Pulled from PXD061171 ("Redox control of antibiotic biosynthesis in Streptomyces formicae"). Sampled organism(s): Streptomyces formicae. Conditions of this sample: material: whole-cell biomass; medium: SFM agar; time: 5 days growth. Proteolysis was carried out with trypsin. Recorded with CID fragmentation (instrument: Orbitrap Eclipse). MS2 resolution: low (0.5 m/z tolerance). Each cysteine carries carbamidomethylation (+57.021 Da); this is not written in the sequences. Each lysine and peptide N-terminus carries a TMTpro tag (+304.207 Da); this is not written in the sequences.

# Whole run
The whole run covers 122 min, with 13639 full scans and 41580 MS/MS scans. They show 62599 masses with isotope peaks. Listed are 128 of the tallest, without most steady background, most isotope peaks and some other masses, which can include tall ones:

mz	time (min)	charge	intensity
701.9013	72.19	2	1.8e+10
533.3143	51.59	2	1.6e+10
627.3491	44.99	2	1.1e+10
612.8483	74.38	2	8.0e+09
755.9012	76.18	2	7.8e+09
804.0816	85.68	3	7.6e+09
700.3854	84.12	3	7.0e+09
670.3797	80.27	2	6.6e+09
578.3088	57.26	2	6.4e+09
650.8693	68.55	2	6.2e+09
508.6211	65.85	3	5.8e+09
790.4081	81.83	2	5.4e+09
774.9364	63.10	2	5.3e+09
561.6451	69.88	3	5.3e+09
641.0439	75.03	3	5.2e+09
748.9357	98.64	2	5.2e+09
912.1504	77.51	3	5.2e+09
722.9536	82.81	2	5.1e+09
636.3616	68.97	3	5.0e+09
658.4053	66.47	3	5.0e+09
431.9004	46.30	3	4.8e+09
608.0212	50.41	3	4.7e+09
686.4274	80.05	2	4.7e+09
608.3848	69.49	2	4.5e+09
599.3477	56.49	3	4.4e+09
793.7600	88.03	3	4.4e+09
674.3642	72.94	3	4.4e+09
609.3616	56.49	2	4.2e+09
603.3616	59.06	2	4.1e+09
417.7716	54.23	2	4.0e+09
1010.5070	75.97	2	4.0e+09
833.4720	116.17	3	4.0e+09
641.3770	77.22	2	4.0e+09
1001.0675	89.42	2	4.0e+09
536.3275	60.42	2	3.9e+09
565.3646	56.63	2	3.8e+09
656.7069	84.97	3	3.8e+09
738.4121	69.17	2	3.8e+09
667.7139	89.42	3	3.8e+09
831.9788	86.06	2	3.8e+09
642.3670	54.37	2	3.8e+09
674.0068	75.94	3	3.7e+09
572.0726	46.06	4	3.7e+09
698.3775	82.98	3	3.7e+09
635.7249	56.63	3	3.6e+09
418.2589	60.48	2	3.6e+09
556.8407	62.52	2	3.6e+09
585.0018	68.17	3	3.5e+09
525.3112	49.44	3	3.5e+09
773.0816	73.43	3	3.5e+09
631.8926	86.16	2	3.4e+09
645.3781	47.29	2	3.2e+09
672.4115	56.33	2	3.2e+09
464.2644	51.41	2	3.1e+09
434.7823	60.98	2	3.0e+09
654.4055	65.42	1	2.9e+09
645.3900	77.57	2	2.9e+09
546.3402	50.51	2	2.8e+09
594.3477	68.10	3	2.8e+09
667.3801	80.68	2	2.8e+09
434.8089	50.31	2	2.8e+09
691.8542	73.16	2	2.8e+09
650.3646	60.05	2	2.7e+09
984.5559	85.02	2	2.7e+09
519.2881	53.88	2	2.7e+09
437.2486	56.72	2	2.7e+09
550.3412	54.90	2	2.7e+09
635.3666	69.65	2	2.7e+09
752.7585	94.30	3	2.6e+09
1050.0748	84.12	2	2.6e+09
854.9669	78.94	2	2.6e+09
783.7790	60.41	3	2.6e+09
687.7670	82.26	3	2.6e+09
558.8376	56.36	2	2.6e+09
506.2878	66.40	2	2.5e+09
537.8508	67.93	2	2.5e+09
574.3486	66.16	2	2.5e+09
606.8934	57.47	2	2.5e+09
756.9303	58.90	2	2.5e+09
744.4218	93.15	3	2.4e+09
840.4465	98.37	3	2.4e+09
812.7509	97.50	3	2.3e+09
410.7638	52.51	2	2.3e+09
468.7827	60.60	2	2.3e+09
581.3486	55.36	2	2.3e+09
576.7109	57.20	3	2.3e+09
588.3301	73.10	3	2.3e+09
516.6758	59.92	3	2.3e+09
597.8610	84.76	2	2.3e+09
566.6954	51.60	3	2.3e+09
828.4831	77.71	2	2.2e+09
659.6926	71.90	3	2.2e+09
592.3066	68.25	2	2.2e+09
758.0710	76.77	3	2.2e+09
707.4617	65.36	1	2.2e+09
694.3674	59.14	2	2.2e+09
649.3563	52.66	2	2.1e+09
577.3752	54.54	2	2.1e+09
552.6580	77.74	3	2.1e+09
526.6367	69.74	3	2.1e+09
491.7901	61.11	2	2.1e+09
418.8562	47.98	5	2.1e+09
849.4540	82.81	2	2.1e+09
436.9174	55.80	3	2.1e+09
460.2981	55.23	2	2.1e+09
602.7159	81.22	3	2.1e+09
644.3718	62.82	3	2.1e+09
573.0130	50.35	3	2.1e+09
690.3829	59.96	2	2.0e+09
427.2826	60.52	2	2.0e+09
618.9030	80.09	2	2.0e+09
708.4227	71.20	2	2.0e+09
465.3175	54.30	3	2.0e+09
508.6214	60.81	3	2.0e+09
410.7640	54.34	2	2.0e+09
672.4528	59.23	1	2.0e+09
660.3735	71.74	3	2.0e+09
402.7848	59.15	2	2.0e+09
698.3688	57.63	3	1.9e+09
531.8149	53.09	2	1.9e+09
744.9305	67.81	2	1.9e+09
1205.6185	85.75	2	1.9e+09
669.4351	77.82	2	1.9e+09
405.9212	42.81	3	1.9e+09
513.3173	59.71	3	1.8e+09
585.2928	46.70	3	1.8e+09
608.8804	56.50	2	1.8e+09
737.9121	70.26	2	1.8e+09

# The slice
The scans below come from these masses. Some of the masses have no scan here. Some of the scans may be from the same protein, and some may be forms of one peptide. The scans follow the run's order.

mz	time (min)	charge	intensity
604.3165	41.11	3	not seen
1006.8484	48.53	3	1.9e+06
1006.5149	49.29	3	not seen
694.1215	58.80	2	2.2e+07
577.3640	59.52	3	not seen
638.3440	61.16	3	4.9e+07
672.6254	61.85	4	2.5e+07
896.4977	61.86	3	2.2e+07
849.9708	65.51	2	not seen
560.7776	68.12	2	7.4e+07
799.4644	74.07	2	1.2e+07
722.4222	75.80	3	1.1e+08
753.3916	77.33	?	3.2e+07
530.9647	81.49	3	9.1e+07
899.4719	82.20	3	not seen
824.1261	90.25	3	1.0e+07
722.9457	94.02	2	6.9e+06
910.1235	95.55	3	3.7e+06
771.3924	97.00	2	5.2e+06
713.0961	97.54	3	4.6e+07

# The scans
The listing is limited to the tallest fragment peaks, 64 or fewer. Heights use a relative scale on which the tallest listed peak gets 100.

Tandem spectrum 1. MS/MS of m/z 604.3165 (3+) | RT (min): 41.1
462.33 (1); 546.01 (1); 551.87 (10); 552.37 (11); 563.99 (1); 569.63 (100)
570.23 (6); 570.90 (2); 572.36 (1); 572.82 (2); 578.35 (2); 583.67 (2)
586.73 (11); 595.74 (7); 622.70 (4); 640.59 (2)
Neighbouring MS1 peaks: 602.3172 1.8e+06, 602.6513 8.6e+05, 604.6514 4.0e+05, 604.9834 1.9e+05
Peak labels: none made
Hits: not identified

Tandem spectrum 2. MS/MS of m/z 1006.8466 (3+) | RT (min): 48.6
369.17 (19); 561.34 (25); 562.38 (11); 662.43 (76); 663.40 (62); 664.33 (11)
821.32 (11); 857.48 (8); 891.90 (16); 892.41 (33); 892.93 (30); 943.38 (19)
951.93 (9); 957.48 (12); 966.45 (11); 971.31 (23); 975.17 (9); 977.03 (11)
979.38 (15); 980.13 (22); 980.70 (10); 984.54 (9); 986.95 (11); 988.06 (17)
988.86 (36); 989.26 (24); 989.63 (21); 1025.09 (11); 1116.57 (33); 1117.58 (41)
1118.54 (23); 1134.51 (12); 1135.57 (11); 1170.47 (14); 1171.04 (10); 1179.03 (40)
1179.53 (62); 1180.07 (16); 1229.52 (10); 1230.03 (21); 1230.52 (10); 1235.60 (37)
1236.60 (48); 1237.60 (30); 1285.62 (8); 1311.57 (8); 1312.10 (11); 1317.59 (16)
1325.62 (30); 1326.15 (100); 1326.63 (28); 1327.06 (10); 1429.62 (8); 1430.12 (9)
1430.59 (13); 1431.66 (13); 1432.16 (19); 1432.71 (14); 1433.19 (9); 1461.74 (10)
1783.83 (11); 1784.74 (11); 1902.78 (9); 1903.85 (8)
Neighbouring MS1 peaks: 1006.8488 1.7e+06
Peak labels:
m/z 369.17: y3 +PPR
m/z 662.43: y6 +PPV
m/z 1116.57: y10
m/z 1783.83: y16
m/z 892.41: y16++
m/z 1230.03: y22++
m/z 561.34: b2 +QQ
m/z 821.32: b4 +PY
m/z 1134.51: b7 +GQQ
m/z 1235.60: b8 +T
m/z 1461.74: b10 +PQ(+0.98)
m/z 1902.78: b14
m/z 951.93: b14++
m/z 1179.53: b18++
m/z 1326.15: b21++ +PPV
m/z 1117.58: b7-NH3
m/z 562.38: b2 isotope
m/z 1118.54: b7-NH3 isotope
m/z 1784.74: y16 isotope
m/z 1903.85: b14 isotope
Hits:
#1 QQPYGQQTPQ(+0.98)GQQQPYGHPPVPPR [doubtful, 25%]
#2 QQPYGQQ(+0.98)TPQGQQQPYGHPPVPPR [doubtful, 10%]
#3 QQPYGQQTPQGQ(+0.98)QQPYGHPPVPPR [doubtful, 5%]
#4 QQPYGQQTPQGQQ(+0.98)QPYGHPPVPPR [doubtful, 5%]
Localization is not certain.
From: Yip1 domain-containing protein (KY5_4220c, A0A291QCD6), if the peptide is right

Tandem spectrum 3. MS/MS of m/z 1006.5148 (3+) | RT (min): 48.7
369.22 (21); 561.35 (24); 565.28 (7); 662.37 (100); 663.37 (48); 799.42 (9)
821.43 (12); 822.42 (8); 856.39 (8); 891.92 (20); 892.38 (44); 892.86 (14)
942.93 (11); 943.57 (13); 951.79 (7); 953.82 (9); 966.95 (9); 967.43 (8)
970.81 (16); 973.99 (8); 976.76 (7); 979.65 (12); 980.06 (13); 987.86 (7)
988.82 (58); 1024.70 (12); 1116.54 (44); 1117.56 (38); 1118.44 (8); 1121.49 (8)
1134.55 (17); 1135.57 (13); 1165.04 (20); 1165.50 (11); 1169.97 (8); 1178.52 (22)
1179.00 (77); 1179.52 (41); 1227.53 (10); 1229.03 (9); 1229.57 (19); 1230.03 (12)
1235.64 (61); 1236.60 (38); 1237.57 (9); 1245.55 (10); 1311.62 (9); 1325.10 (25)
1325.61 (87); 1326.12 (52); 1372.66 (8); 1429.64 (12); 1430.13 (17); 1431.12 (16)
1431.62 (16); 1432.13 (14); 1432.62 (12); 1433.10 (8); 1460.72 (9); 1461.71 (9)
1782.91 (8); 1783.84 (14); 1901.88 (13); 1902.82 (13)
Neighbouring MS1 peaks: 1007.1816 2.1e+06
Peak labels:
m/z 369.22: y3 +PPR
m/z 565.28: y5 +PV
m/z 662.37: y6 +P
m/z 799.42: y7 +H
m/z 856.39: y8 +G
m/z 1116.54: y10 +PY
m/z 1372.66: y12 +QQ
m/z 1782.91: y16
m/z 892.38: y16++
m/z 1229.57: y22++
m/z 561.35: b2 +QQ
m/z 821.43: b4 +PY
m/z 1134.55: b7 +GQQ
m/z 1235.64: b8 +T
m/z 1460.72: b10 +PQ
m/z 1901.88: b14
m/z 951.79: b14++
m/z 1179.00: b18++
m/z 1325.61: b21++ +PPV
m/z 1227.53: b19++ or y11-NH3
m/z 663.37: y6 isotope
m/z 822.42: b4 isotope
m/z 1117.56: y10 isotope
m/z 1135.57: b7 isotope
m/z 1236.60: b8 isotope
m/z 1461.71: b10 isotope
m/z 1902.82: b14 isotope
Hits:
#1 QQPYGQQTPQGQQQPYGHPPVPPR [confident, 99%]
From: Yip1 domain-containing protein (KY5_4220c, A0A291QCD6)

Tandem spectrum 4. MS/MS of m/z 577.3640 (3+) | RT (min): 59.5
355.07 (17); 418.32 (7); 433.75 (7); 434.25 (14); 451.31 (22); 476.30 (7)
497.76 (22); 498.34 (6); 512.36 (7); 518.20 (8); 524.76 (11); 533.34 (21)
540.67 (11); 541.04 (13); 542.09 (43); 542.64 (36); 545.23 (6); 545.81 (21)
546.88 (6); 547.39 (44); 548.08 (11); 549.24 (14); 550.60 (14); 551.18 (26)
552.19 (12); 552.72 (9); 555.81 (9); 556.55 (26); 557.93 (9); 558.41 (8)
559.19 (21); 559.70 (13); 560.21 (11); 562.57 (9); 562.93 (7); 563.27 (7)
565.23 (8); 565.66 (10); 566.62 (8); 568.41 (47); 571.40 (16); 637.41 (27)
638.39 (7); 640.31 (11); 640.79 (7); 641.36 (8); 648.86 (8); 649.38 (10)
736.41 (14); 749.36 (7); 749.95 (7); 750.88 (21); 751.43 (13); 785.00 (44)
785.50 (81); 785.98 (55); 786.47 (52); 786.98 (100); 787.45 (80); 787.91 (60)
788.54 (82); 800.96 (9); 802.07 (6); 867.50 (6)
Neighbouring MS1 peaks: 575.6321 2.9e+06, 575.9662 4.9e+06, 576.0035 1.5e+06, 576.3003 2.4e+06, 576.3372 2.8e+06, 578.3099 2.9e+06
Peak labels: none made
Hits: no reliable match

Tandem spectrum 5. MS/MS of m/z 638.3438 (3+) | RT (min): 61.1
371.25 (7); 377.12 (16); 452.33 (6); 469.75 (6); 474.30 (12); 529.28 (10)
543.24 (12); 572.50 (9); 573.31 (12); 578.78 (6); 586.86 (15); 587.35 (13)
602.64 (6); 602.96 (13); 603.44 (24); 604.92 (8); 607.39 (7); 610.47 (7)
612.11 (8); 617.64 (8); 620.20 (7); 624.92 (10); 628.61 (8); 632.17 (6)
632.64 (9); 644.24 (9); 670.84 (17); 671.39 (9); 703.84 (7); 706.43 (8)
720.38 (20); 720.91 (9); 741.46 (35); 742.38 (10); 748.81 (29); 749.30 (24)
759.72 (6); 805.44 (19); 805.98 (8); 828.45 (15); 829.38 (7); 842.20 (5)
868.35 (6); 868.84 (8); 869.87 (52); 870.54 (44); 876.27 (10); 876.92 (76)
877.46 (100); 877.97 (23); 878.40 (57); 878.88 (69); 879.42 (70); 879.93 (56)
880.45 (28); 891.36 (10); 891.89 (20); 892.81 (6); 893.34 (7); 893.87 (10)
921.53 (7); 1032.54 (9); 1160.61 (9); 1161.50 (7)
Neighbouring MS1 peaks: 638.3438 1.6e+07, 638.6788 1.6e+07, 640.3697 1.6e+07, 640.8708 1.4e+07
Peak labels:
m/z 474.30: y4
m/z 573.31: y5 +V
m/z 644.24: y6 +A
m/z 741.46: y7 +P
m/z 371.25: y7++
m/z 828.45: y8 +S
m/z 1032.54: y10 +GF
m/z 1160.61: y11 +Q
m/z 377.12: b3++ +RYE
m/z 469.75: b5++ +QG
m/z 543.24: b6++ +F
m/z 586.86: b7++ +S
m/z 670.84: b9++ +PA
m/z 720.38: b10++ +V
m/z 748.81: b11++ +G
m/z 805.44: b12++ +L
m/z 869.87: b13++ +E
m/z 607.39: b2-NH3
m/z 921.53: b5-NH3
m/z 632.64: prec-H2O+++
m/z 742.38: y7 isotope
m/z 829.38: y8 isotope
m/z 1161.50: y11 isotope
Hits:
#1 RYEQGFSPAVGLER [confident, 99%]
From: Putative transferase (KY5_0157c, A0A291Q0Z8)

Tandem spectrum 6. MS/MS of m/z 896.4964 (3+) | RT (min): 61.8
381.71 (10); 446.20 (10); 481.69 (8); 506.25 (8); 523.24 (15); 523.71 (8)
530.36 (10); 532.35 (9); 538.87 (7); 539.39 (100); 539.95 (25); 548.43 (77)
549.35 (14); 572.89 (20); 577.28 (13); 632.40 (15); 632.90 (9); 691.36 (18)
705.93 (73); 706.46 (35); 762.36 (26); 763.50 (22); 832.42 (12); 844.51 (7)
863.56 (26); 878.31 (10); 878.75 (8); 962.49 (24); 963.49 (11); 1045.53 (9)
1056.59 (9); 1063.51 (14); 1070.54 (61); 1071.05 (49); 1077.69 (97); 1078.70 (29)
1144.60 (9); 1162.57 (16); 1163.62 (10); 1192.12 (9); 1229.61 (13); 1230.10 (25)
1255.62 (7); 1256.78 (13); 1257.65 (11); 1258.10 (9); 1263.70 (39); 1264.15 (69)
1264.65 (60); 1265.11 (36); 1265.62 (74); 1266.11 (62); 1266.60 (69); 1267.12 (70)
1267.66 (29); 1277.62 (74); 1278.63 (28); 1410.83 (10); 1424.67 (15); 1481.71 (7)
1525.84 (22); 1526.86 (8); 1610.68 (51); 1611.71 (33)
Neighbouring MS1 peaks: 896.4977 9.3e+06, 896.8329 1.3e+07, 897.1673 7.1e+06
Peak labels:
m/z 548.43: y2 +PK
m/z 1077.69: y4 +PK
m/z 539.39: y4++
m/z 1263.70: y6 +GE
m/z 632.40: y6++
m/z 1410.83: y7 +F
m/z 705.93: y7++
m/z 1525.84: y8 +D
m/z 863.56: y10++ +TV
m/z 506.25: b3 +GSG
m/z 577.28: b4 +A
m/z 691.36: b5 +N
m/z 762.36: b6 +A
m/z 381.71: b6++
m/z 446.20: b7++ +E
m/z 962.49: b8 +A
m/z 481.69: b8++
m/z 1063.51: b9 +T
m/z 532.35: b9++
m/z 1162.57: b10 +V
m/z 1277.62: b11 +D
m/z 1424.67: b12 +F
m/z 1481.71: b13 +G
m/z 1610.68: b14 +E
m/z 1070.54: b16++ +PK
m/z 530.36: y2-H2O
m/z 1045.53: b9-H2O
m/z 523.24: b9-H2O++
m/z 1144.60: b10-H2O
m/z 572.89: b10-H2O++
m/z 549.35: y2 isotope
m/z 1078.70: y4 isotope
m/z 1278.63: b11 isotope
m/z 1526.86: y8 isotope
m/z 1611.71: b14 isotope
Hits:
#1 GSGANAEATVDFGEPKPK [confident, 99%]
From: DNA 3'-5' helicase (KY5_4888, A0A291QEG4)

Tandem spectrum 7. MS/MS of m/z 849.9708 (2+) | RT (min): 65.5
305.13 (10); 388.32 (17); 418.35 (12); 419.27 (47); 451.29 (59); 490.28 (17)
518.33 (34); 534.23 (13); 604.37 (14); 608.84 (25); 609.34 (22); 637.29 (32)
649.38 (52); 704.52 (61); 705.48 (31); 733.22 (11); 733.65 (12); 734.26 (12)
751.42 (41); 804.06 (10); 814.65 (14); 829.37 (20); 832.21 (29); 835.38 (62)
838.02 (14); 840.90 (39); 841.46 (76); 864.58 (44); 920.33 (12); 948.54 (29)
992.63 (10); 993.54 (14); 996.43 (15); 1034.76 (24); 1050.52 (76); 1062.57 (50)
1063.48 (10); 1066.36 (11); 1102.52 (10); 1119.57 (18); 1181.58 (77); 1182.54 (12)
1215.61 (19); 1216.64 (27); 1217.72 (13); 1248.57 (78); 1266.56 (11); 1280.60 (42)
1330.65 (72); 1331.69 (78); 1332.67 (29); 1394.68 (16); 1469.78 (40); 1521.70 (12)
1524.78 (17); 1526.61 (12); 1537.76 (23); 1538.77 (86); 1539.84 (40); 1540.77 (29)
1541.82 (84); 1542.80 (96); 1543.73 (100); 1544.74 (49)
Peak labels:
m/z 451.29: y1 +K
m/z 637.29: y3 +GE
m/z 751.42: y4 +N
m/z 864.58: y5 +L
m/z 993.54: y6 +E
m/z 1050.52: y7 +G
m/z 1181.58: y8 +M
m/z 1280.60: y9 +V
m/z 419.27: b1 +N
m/z 518.33: b2 +V
m/z 649.38: b3 +M
m/z 835.38: b5 +GE
m/z 948.54: b6 +L
m/z 1062.57: b7 +N
m/z 1119.57: b8 +G
m/z 1248.57: b9 +E
m/z 1102.52: b8-NH3
m/z 490.28: a2
m/z 840.90: prec-H2O++
m/z 1063.48: b7 isotope
m/z 1182.54: y8 isotope
Hits:
#1 NVMGELNGEK [confident, 99%]
From: Transcription termination/antitermination protein NusA (nusA, A0A291QH72)

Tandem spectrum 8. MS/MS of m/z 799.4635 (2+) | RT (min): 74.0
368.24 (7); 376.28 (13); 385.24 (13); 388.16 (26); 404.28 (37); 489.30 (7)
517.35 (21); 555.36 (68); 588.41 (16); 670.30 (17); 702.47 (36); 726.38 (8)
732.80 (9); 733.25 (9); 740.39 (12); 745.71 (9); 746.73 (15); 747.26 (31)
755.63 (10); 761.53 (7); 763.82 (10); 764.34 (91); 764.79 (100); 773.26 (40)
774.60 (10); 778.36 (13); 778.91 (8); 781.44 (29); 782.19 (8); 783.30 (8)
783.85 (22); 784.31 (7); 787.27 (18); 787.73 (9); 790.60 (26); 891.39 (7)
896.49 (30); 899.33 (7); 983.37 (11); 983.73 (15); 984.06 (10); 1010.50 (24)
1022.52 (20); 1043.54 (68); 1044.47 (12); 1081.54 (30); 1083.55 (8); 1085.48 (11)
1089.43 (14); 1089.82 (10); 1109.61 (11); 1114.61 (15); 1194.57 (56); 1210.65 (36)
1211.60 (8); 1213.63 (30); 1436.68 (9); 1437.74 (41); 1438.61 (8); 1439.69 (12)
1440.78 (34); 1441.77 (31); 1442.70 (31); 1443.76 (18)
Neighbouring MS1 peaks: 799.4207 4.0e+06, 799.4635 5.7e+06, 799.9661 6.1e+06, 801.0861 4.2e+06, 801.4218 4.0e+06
Peak labels:
m/z 385.24: y3 +PLR
m/z 555.36: y5 +AV
m/z 670.30: y6 +D
m/z 896.49: y8 +PE
m/z 1010.50: y9 +N
m/z 1081.54: y10 +A
m/z 1194.57: y11 +L
m/z 404.28: b1 +V
m/z 517.35: b2 +L
m/z 588.41: b3 +A
m/z 702.47: b4 +N
m/z 1043.54: b7 +PED
m/z 1114.61: b8 +A
m/z 1213.63: b9 +V
m/z 368.24: y3-NH3
m/z 376.28: a1
m/z 489.30: a2
m/z 781.44: b5-H2O or y7-H2O
m/z 790.60: prec-H2O++
m/z 1044.47: b7 isotope
Hits:
#1 VLANPEDAVPLR [confident, 99%]
From: DNA 3'-5' helicase (KY5_4888, A0A291QEG4)

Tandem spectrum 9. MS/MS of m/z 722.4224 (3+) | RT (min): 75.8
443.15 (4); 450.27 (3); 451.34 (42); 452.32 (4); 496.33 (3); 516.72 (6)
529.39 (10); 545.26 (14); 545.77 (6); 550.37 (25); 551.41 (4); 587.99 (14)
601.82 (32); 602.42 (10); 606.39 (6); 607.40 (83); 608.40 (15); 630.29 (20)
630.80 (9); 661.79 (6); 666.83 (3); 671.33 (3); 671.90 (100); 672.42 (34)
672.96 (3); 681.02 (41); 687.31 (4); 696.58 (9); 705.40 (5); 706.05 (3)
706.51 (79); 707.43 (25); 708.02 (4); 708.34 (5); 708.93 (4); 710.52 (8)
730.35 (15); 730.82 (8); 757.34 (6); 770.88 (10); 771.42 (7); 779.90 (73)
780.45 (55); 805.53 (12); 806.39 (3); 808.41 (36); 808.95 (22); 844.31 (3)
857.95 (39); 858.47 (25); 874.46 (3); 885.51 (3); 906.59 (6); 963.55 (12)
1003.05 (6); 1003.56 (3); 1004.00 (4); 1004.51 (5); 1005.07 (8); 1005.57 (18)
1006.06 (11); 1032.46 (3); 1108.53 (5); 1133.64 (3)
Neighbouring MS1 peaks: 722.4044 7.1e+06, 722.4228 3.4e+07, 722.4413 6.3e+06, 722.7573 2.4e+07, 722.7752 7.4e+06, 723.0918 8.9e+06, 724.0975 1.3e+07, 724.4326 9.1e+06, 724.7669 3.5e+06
Peak labels:
m/z 451.34: y1 +K
m/z 550.37: y2 +V
m/z 607.40: y3 +G
m/z 706.51: y4 +V
m/z 805.53: y5 +V
m/z 906.59: y6 +T
m/z 963.55: y7 +G
m/z 1133.64: y9 +GL
m/z 587.99: y14+++
m/z 757.34: b4
m/z 885.51: b5 +Q
m/z 1032.46: b6 +F
m/z 516.72: b6++
m/z 545.26: b7++ +G
m/z 601.82: b8++ +L
m/z 630.29: b9++ +G
m/z 681.02: b10++ +T
m/z 730.35: b11++ +V
m/z 779.90: b12++ +V
m/z 808.41: b13++ +G
m/z 857.95: b14++ +V
m/z 671.90: b10-H2O++
m/z 770.88: b12-H2O++
m/z 1004.51: a6
m/z 452.32: y1 isotope
m/z 551.41: y2 isotope
m/z 608.40: y3 isotope
m/z 707.43: y4 isotope
m/z 806.39: y5 isotope
Hits:
#1 VTHDQFGLGTVVGVK [confident, 99%]
From: DNA 3'-5' helicase (KY5_4888, A0A291QEG4)

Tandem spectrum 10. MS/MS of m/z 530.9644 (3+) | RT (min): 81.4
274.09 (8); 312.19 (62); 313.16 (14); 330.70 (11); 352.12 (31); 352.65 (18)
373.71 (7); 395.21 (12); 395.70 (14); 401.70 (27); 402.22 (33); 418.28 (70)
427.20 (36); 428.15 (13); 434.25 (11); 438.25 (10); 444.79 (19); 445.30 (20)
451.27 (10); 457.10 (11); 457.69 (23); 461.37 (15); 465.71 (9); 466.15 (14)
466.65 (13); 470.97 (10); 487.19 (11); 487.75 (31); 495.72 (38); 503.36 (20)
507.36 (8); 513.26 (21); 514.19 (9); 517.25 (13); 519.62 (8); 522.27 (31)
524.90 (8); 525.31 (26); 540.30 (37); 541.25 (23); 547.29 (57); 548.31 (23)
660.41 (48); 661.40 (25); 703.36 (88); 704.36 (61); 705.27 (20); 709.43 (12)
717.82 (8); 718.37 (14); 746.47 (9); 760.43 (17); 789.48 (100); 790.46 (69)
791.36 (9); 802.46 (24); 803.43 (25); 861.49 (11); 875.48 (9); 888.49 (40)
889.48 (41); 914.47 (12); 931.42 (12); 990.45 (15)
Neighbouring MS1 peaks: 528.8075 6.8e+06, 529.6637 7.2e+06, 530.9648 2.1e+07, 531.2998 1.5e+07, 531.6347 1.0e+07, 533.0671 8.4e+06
Peak labels:
m/z 312.19: y2 +HR
m/z 427.20: y3 +D
m/z 540.30: y4 +L
m/z 703.36: y5 +Y
m/z 352.12: y5++
m/z 802.46: y6 +V
m/z 401.70: y6++
m/z 931.42: y7 +E
m/z 466.15: y7++
m/z 434.25: b1 +E
m/z 547.29: b2 +L
m/z 274.09: b2++
m/z 660.41: b3 +L
m/z 789.48: b4 +E
m/z 888.49: b5 +V
m/z 444.79: b5++
m/z 914.47: y7-NH3
m/z 525.31: prec-H2O+++
m/z 428.15: y3 isotope
m/z 548.31: b2 isotope
m/z 661.40: b3 isotope
Hits:
#1 ELLEVYLDHR [confident, 99%]
From: DNA topoisomerase (ATP-hydrolyzing) (KY5_5972c, A0A291QGQ2)

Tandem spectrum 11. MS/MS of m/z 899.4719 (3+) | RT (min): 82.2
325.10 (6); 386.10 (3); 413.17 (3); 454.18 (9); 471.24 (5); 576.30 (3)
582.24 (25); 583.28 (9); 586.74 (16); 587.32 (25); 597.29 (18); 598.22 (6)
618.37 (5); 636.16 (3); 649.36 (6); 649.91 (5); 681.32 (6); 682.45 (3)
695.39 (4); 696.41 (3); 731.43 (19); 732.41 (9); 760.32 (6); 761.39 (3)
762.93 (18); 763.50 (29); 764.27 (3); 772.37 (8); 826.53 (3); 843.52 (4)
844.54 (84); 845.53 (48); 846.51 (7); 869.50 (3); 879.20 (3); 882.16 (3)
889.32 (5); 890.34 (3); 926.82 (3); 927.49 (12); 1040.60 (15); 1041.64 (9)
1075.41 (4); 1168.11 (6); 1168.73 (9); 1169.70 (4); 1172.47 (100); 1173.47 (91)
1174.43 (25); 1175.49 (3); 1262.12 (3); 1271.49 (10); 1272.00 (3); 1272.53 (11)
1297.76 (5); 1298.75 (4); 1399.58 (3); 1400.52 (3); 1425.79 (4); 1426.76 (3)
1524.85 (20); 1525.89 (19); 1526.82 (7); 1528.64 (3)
Peak labels:
m/z 597.29: y5
m/z 760.32: y6 +Y
m/z 889.32: y7 +E
m/z 1075.41: y9 +GE
m/z 1172.47: y10 +P
m/z 586.74: y10++
m/z 1271.49: y11 +V
m/z 636.16: y11++
m/z 1399.58: y12 +Q
m/z 1528.64: y13 +E
m/z 926.82: y16++ +PVQ
m/z 618.37: b3 +LEA
m/z 731.43: b4 +I
m/z 844.54: b5 +L
m/z 1040.60: b7 +PV
m/z 1168.73: b8 +Q
m/z 1297.76: b9 +E
m/z 1425.79: b10 +Q
m/z 1524.85: b11 +V
m/z 762.93: b11++
m/z 869.50: y15-H2O++
m/z 826.53: b5-H2O
m/z 598.22: y5 isotope
m/z 732.41: b4 isotope
m/z 761.39: y6 isotope
m/z 845.53: b5 isotope
m/z 890.34: y7 isotope
m/z 1041.64: b7 isotope
m/z 1169.70: b8 isotope
m/z 1173.47: y10 isotope
m/z 1298.75: b9 isotope
m/z 1400.52: y12 isotope
m/z 1426.76: b10 isotope
m/z 1525.89: b11 isotope
Hits:
#1 LEAILPVQEQVPGEEYPHGMR [confident, 99%]
From: Transcription termination/antitermination protein NusA (nusA, A0A291QH72)

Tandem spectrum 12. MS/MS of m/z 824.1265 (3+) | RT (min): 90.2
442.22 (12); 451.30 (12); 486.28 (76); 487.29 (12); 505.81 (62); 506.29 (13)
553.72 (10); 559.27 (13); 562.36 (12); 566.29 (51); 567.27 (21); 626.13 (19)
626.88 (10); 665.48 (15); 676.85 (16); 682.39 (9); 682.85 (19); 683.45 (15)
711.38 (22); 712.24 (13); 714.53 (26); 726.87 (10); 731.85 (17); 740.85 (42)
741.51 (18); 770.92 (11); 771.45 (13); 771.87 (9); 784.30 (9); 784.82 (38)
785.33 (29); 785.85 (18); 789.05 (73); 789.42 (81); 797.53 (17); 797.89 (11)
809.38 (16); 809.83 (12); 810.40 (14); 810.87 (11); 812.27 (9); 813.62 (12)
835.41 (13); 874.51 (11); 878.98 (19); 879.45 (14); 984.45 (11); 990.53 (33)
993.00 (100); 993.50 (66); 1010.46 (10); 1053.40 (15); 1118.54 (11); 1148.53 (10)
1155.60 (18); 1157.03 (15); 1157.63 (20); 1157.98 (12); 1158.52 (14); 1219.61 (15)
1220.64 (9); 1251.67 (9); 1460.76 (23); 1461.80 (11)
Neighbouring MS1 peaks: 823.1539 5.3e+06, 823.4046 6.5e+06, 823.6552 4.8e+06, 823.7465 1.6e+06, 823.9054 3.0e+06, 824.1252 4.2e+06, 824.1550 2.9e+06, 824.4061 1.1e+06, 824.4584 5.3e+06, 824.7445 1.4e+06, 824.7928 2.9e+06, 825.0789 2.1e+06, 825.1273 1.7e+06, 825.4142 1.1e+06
Peak labels:
m/z 486.28: y4
m/z 714.53: y6 +LD
m/z 990.53: y8 +YI
m/z 1118.54: y9 +Q
m/z 1219.61: y10 +T
m/z 1460.76: y12 +IQ
m/z 1010.46: b6
m/z 505.81: b6++
m/z 562.36: b7++ +I
m/z 1251.67: b8 +Q
m/z 676.85: b9++ +T
m/z 740.85: b10++ +Q
m/z 878.98: b12++ +YI
m/z 993.00: b14++ +LD
m/z 1148.53: b17++ +TPL
m/z 809.38: y7-H2O
m/z 813.62: b11-H2O++
m/z 487.29: y4 isotope
m/z 1220.64: y10 isotope
m/z 1461.80: y12 isotope
Hits:
#1 RFSLSDIQTQYILDTPLR [fairly confident, 90%]
From: DNA topoisomerase (ATP-hydrolyzing) (KY5_5972c, A0A291QGQ2)

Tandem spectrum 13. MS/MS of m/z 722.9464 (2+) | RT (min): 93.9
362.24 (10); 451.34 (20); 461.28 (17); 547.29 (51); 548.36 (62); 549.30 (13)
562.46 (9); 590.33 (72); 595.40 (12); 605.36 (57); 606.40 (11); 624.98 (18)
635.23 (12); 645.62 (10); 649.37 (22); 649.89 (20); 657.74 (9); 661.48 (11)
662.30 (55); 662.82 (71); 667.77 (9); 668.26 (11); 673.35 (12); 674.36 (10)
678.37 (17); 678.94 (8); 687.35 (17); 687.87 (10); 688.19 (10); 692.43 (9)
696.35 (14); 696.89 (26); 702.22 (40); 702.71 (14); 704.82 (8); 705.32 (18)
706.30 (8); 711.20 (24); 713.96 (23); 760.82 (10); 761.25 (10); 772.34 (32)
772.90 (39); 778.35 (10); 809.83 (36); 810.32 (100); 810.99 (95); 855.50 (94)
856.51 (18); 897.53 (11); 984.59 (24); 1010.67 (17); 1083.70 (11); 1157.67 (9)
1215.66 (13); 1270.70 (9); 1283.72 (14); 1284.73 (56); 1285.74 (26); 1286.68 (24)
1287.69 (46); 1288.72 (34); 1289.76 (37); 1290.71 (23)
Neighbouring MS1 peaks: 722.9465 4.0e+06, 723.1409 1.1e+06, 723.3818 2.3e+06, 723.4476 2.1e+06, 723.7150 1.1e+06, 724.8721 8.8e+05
Peak labels:
m/z 548.36: y4
m/z 661.48: y5 +L
m/z 855.50: y7 +PP
m/z 984.59: y8 +E
m/z 1083.70: y9 +V
m/z 362.24: b1 +G
m/z 461.28: b2 +V
m/z 590.33: b3 +E
m/z 687.35: b4 +P
m/z 897.53: b6 +PL
m/z 1010.67: b7 +L
m/z 1157.67: b8 +F
m/z 1270.70: b9 +I
m/z 562.46: a3
m/z 713.96: prec-H2O++
m/z 549.30: y4 isotope
m/z 856.51: y7 isotope
Hits:
#1 GVEPPLLFIR [confident, 99%]
From: Citrate lyase beta chain (KY5_2438c, A0A291Q7F7)

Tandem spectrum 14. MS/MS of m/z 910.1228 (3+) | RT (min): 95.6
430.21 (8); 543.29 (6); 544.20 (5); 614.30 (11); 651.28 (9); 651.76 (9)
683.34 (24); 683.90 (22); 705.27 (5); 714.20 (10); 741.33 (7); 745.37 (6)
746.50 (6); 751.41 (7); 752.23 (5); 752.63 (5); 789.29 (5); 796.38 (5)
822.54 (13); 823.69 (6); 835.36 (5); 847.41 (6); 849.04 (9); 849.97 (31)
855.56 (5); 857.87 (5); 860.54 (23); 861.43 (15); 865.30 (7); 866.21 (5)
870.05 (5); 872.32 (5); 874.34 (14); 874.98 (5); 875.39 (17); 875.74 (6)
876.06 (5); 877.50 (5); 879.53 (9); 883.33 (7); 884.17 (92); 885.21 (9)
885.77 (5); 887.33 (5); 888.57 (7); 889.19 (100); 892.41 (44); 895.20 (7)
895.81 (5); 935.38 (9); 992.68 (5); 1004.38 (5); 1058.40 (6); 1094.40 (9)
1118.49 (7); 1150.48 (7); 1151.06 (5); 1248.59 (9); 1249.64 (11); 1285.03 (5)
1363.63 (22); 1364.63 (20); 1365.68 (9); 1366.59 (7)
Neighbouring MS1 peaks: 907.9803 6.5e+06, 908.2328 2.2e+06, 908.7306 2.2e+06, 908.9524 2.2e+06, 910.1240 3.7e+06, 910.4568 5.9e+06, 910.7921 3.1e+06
Peak labels:
m/z 430.21: y4
m/z 543.29: y5 +L
m/z 614.30: y6 +A
m/z 751.41: y7 +H
m/z 683.34: y13++
m/z 935.38: y17++
m/z 745.37: b4
m/z 860.54: b5 +D
m/z 1248.59: b8 +WSD
m/z 1363.63: b9 +D
m/z 861.43: b5 isotope
m/z 1364.63: b9 isotope
Hits:
#1 IDIVDWSDDPAEM(+15.99)VAHALSPAR [fairly confident, 90%]
From: Transcription termination/antitermination protein NusA (nusA, A0A291QH72)

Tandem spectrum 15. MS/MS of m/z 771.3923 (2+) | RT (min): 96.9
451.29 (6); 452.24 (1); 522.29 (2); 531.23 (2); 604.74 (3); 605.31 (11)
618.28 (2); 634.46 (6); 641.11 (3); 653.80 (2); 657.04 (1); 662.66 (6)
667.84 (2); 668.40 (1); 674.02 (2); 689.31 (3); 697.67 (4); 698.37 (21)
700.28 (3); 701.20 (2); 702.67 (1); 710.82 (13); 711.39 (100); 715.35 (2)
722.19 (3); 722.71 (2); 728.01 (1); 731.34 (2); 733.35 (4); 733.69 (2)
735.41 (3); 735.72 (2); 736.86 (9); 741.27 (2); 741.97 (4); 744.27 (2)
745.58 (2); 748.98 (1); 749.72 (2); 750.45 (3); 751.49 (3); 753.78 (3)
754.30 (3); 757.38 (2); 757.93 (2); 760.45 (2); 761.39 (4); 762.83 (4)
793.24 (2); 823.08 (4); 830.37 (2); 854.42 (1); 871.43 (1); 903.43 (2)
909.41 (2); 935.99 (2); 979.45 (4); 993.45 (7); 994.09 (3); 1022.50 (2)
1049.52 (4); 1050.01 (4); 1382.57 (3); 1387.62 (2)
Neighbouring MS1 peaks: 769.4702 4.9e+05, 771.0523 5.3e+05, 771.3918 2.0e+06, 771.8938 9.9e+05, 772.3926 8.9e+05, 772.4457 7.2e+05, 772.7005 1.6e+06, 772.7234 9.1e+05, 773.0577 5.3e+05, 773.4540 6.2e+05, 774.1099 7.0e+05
Peak labels: none made
Hits: not identified

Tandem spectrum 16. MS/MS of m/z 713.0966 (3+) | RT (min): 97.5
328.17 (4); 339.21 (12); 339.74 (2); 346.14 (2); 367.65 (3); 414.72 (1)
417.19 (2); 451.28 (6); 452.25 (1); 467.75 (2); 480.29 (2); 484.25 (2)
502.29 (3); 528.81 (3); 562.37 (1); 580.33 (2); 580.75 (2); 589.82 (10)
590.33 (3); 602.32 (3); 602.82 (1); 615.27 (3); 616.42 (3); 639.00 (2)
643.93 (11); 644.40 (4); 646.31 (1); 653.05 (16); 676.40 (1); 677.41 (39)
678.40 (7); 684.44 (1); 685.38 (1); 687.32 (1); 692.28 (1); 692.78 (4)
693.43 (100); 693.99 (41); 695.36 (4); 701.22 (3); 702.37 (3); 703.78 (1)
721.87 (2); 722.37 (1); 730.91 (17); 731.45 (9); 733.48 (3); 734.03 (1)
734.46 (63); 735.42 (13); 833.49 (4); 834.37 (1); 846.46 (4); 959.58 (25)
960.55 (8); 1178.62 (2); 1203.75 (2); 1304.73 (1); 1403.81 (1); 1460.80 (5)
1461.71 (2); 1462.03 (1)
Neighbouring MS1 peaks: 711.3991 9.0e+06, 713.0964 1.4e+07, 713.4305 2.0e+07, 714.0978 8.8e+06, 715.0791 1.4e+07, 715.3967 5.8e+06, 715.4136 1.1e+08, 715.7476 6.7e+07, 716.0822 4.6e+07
Peak labels:
m/z 451.28: y1 +K
m/z 677.41: y3 +PE
m/z 339.21: y3++
m/z 734.46: y4 +G
m/z 367.65: y4++
m/z 833.49: y5 +V
m/z 417.19: y5++
m/z 467.75: y6++ +T
m/z 1178.62: y8 +PF
m/z 589.82: y8++
m/z 616.42: b3 +LVV
m/z 846.46: b5 +TE
m/z 959.58: b6 +L
m/z 480.29: b6++
m/z 528.81: b7++ +P
m/z 1203.75: b8 +F
m/z 602.32: b8++
m/z 1304.73: b9 +T
m/z 653.05: b9++
m/z 1403.81: b10 +V
m/z 1460.80: b11 +G
m/z 730.91: b11++
m/z 643.93: b9-H2O++
m/z 693.43: b10-H2O++
m/z 721.87: b11-H2O++
m/z 452.25: y1 isotope
m/z 678.40: y3 isotope
m/z 735.42: y4 isotope
m/z 834.37: y5 isotope
m/z 960.55: b6 isotope
m/z 1461.71: b11 isotope
Hits:
#1 LVVTELPFTVGPEK [confident, 99%]
From: DNA topoisomerase (ATP-hydrolyzing) (KY5_5972c, A0A291QGQ2)

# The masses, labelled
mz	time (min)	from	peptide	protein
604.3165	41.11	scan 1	unlabelled	-
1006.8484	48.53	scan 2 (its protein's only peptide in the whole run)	QQPYGQQTPQ(+0.98)GQQQPYGHPPVPPR (only a guess)	Yip1 domain-containing protein (A0A291QCD6), if the peptide is right (rests on one peptide)
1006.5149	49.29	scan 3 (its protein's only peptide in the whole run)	QQPYGQQTPQGQQQPYGHPPVPPR	Yip1 domain-containing protein (A0A291QCD6) (rests on one peptide)
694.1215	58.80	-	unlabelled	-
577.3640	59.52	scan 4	unlabelled	-
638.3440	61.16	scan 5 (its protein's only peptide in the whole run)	RYEQGFSPAVGLER	Putative transferase (A0A291Q0Z8) (rests on one peptide)
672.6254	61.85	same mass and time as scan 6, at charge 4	GSGANAEATVDFGEPKPK	DNA 3'-5' helicase (A0A291QEG4)
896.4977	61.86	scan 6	GSGANAEATVDFGEPKPK	DNA 3'-5' helicase (A0A291QEG4)
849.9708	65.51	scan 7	NVMGELNGEK	nusA
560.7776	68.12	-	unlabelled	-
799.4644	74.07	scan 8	VLANPEDAVPLR	DNA 3'-5' helicase (A0A291QEG4)
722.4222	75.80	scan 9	VTHDQFGLGTVVGVK	DNA 3'-5' helicase (A0A291QEG4)
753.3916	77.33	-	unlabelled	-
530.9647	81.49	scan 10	ELLEVYLDHR	DNA topoisomerase (ATP-hydrolyzing) (A0A291QGQ2)
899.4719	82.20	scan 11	LEAILPVQEQVPGEEYPHGMR	nusA
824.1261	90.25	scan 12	RFSLSDIQTQYILDTPLR	DNA topoisomerase (ATP-hydrolyzing) (A0A291QGQ2)
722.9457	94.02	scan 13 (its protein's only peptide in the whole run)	GVEPPLLFIR	Citrate lyase beta chain (A0A291Q7F7) (rests on one peptide)
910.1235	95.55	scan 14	IDIVDWSDDPAEM(+15.99)VAHALSPAR	nusA
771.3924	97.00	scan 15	unlabelled	-
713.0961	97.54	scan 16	LVVTELPFTVGPEK	DNA topoisomerase (ATP-hydrolyzing) (A0A291QGQ2)

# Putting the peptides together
- Scans 6, 8 and 9: 3 peptides of DNA 3'-5' helicase (KY5_4888, A0A291QEG4). These scans cover residues 468-479 and 810-842 of its 854 residues.
- Scans 7, 11 and 14: 3 peptides of Transcription termination/antitermination protein NusA (nusA, A0A291QH72). These scans cover residues 138-158 and 241-272 of its 329 residues.
- Scans 10, 12 and 16: 3 peptides of DNA topoisomerase (ATP-hydrolyzing) (KY5_5972c, A0A291QGQ2). These scans cover residues 270-283, 361-370 and 425-442 of its 817 residues.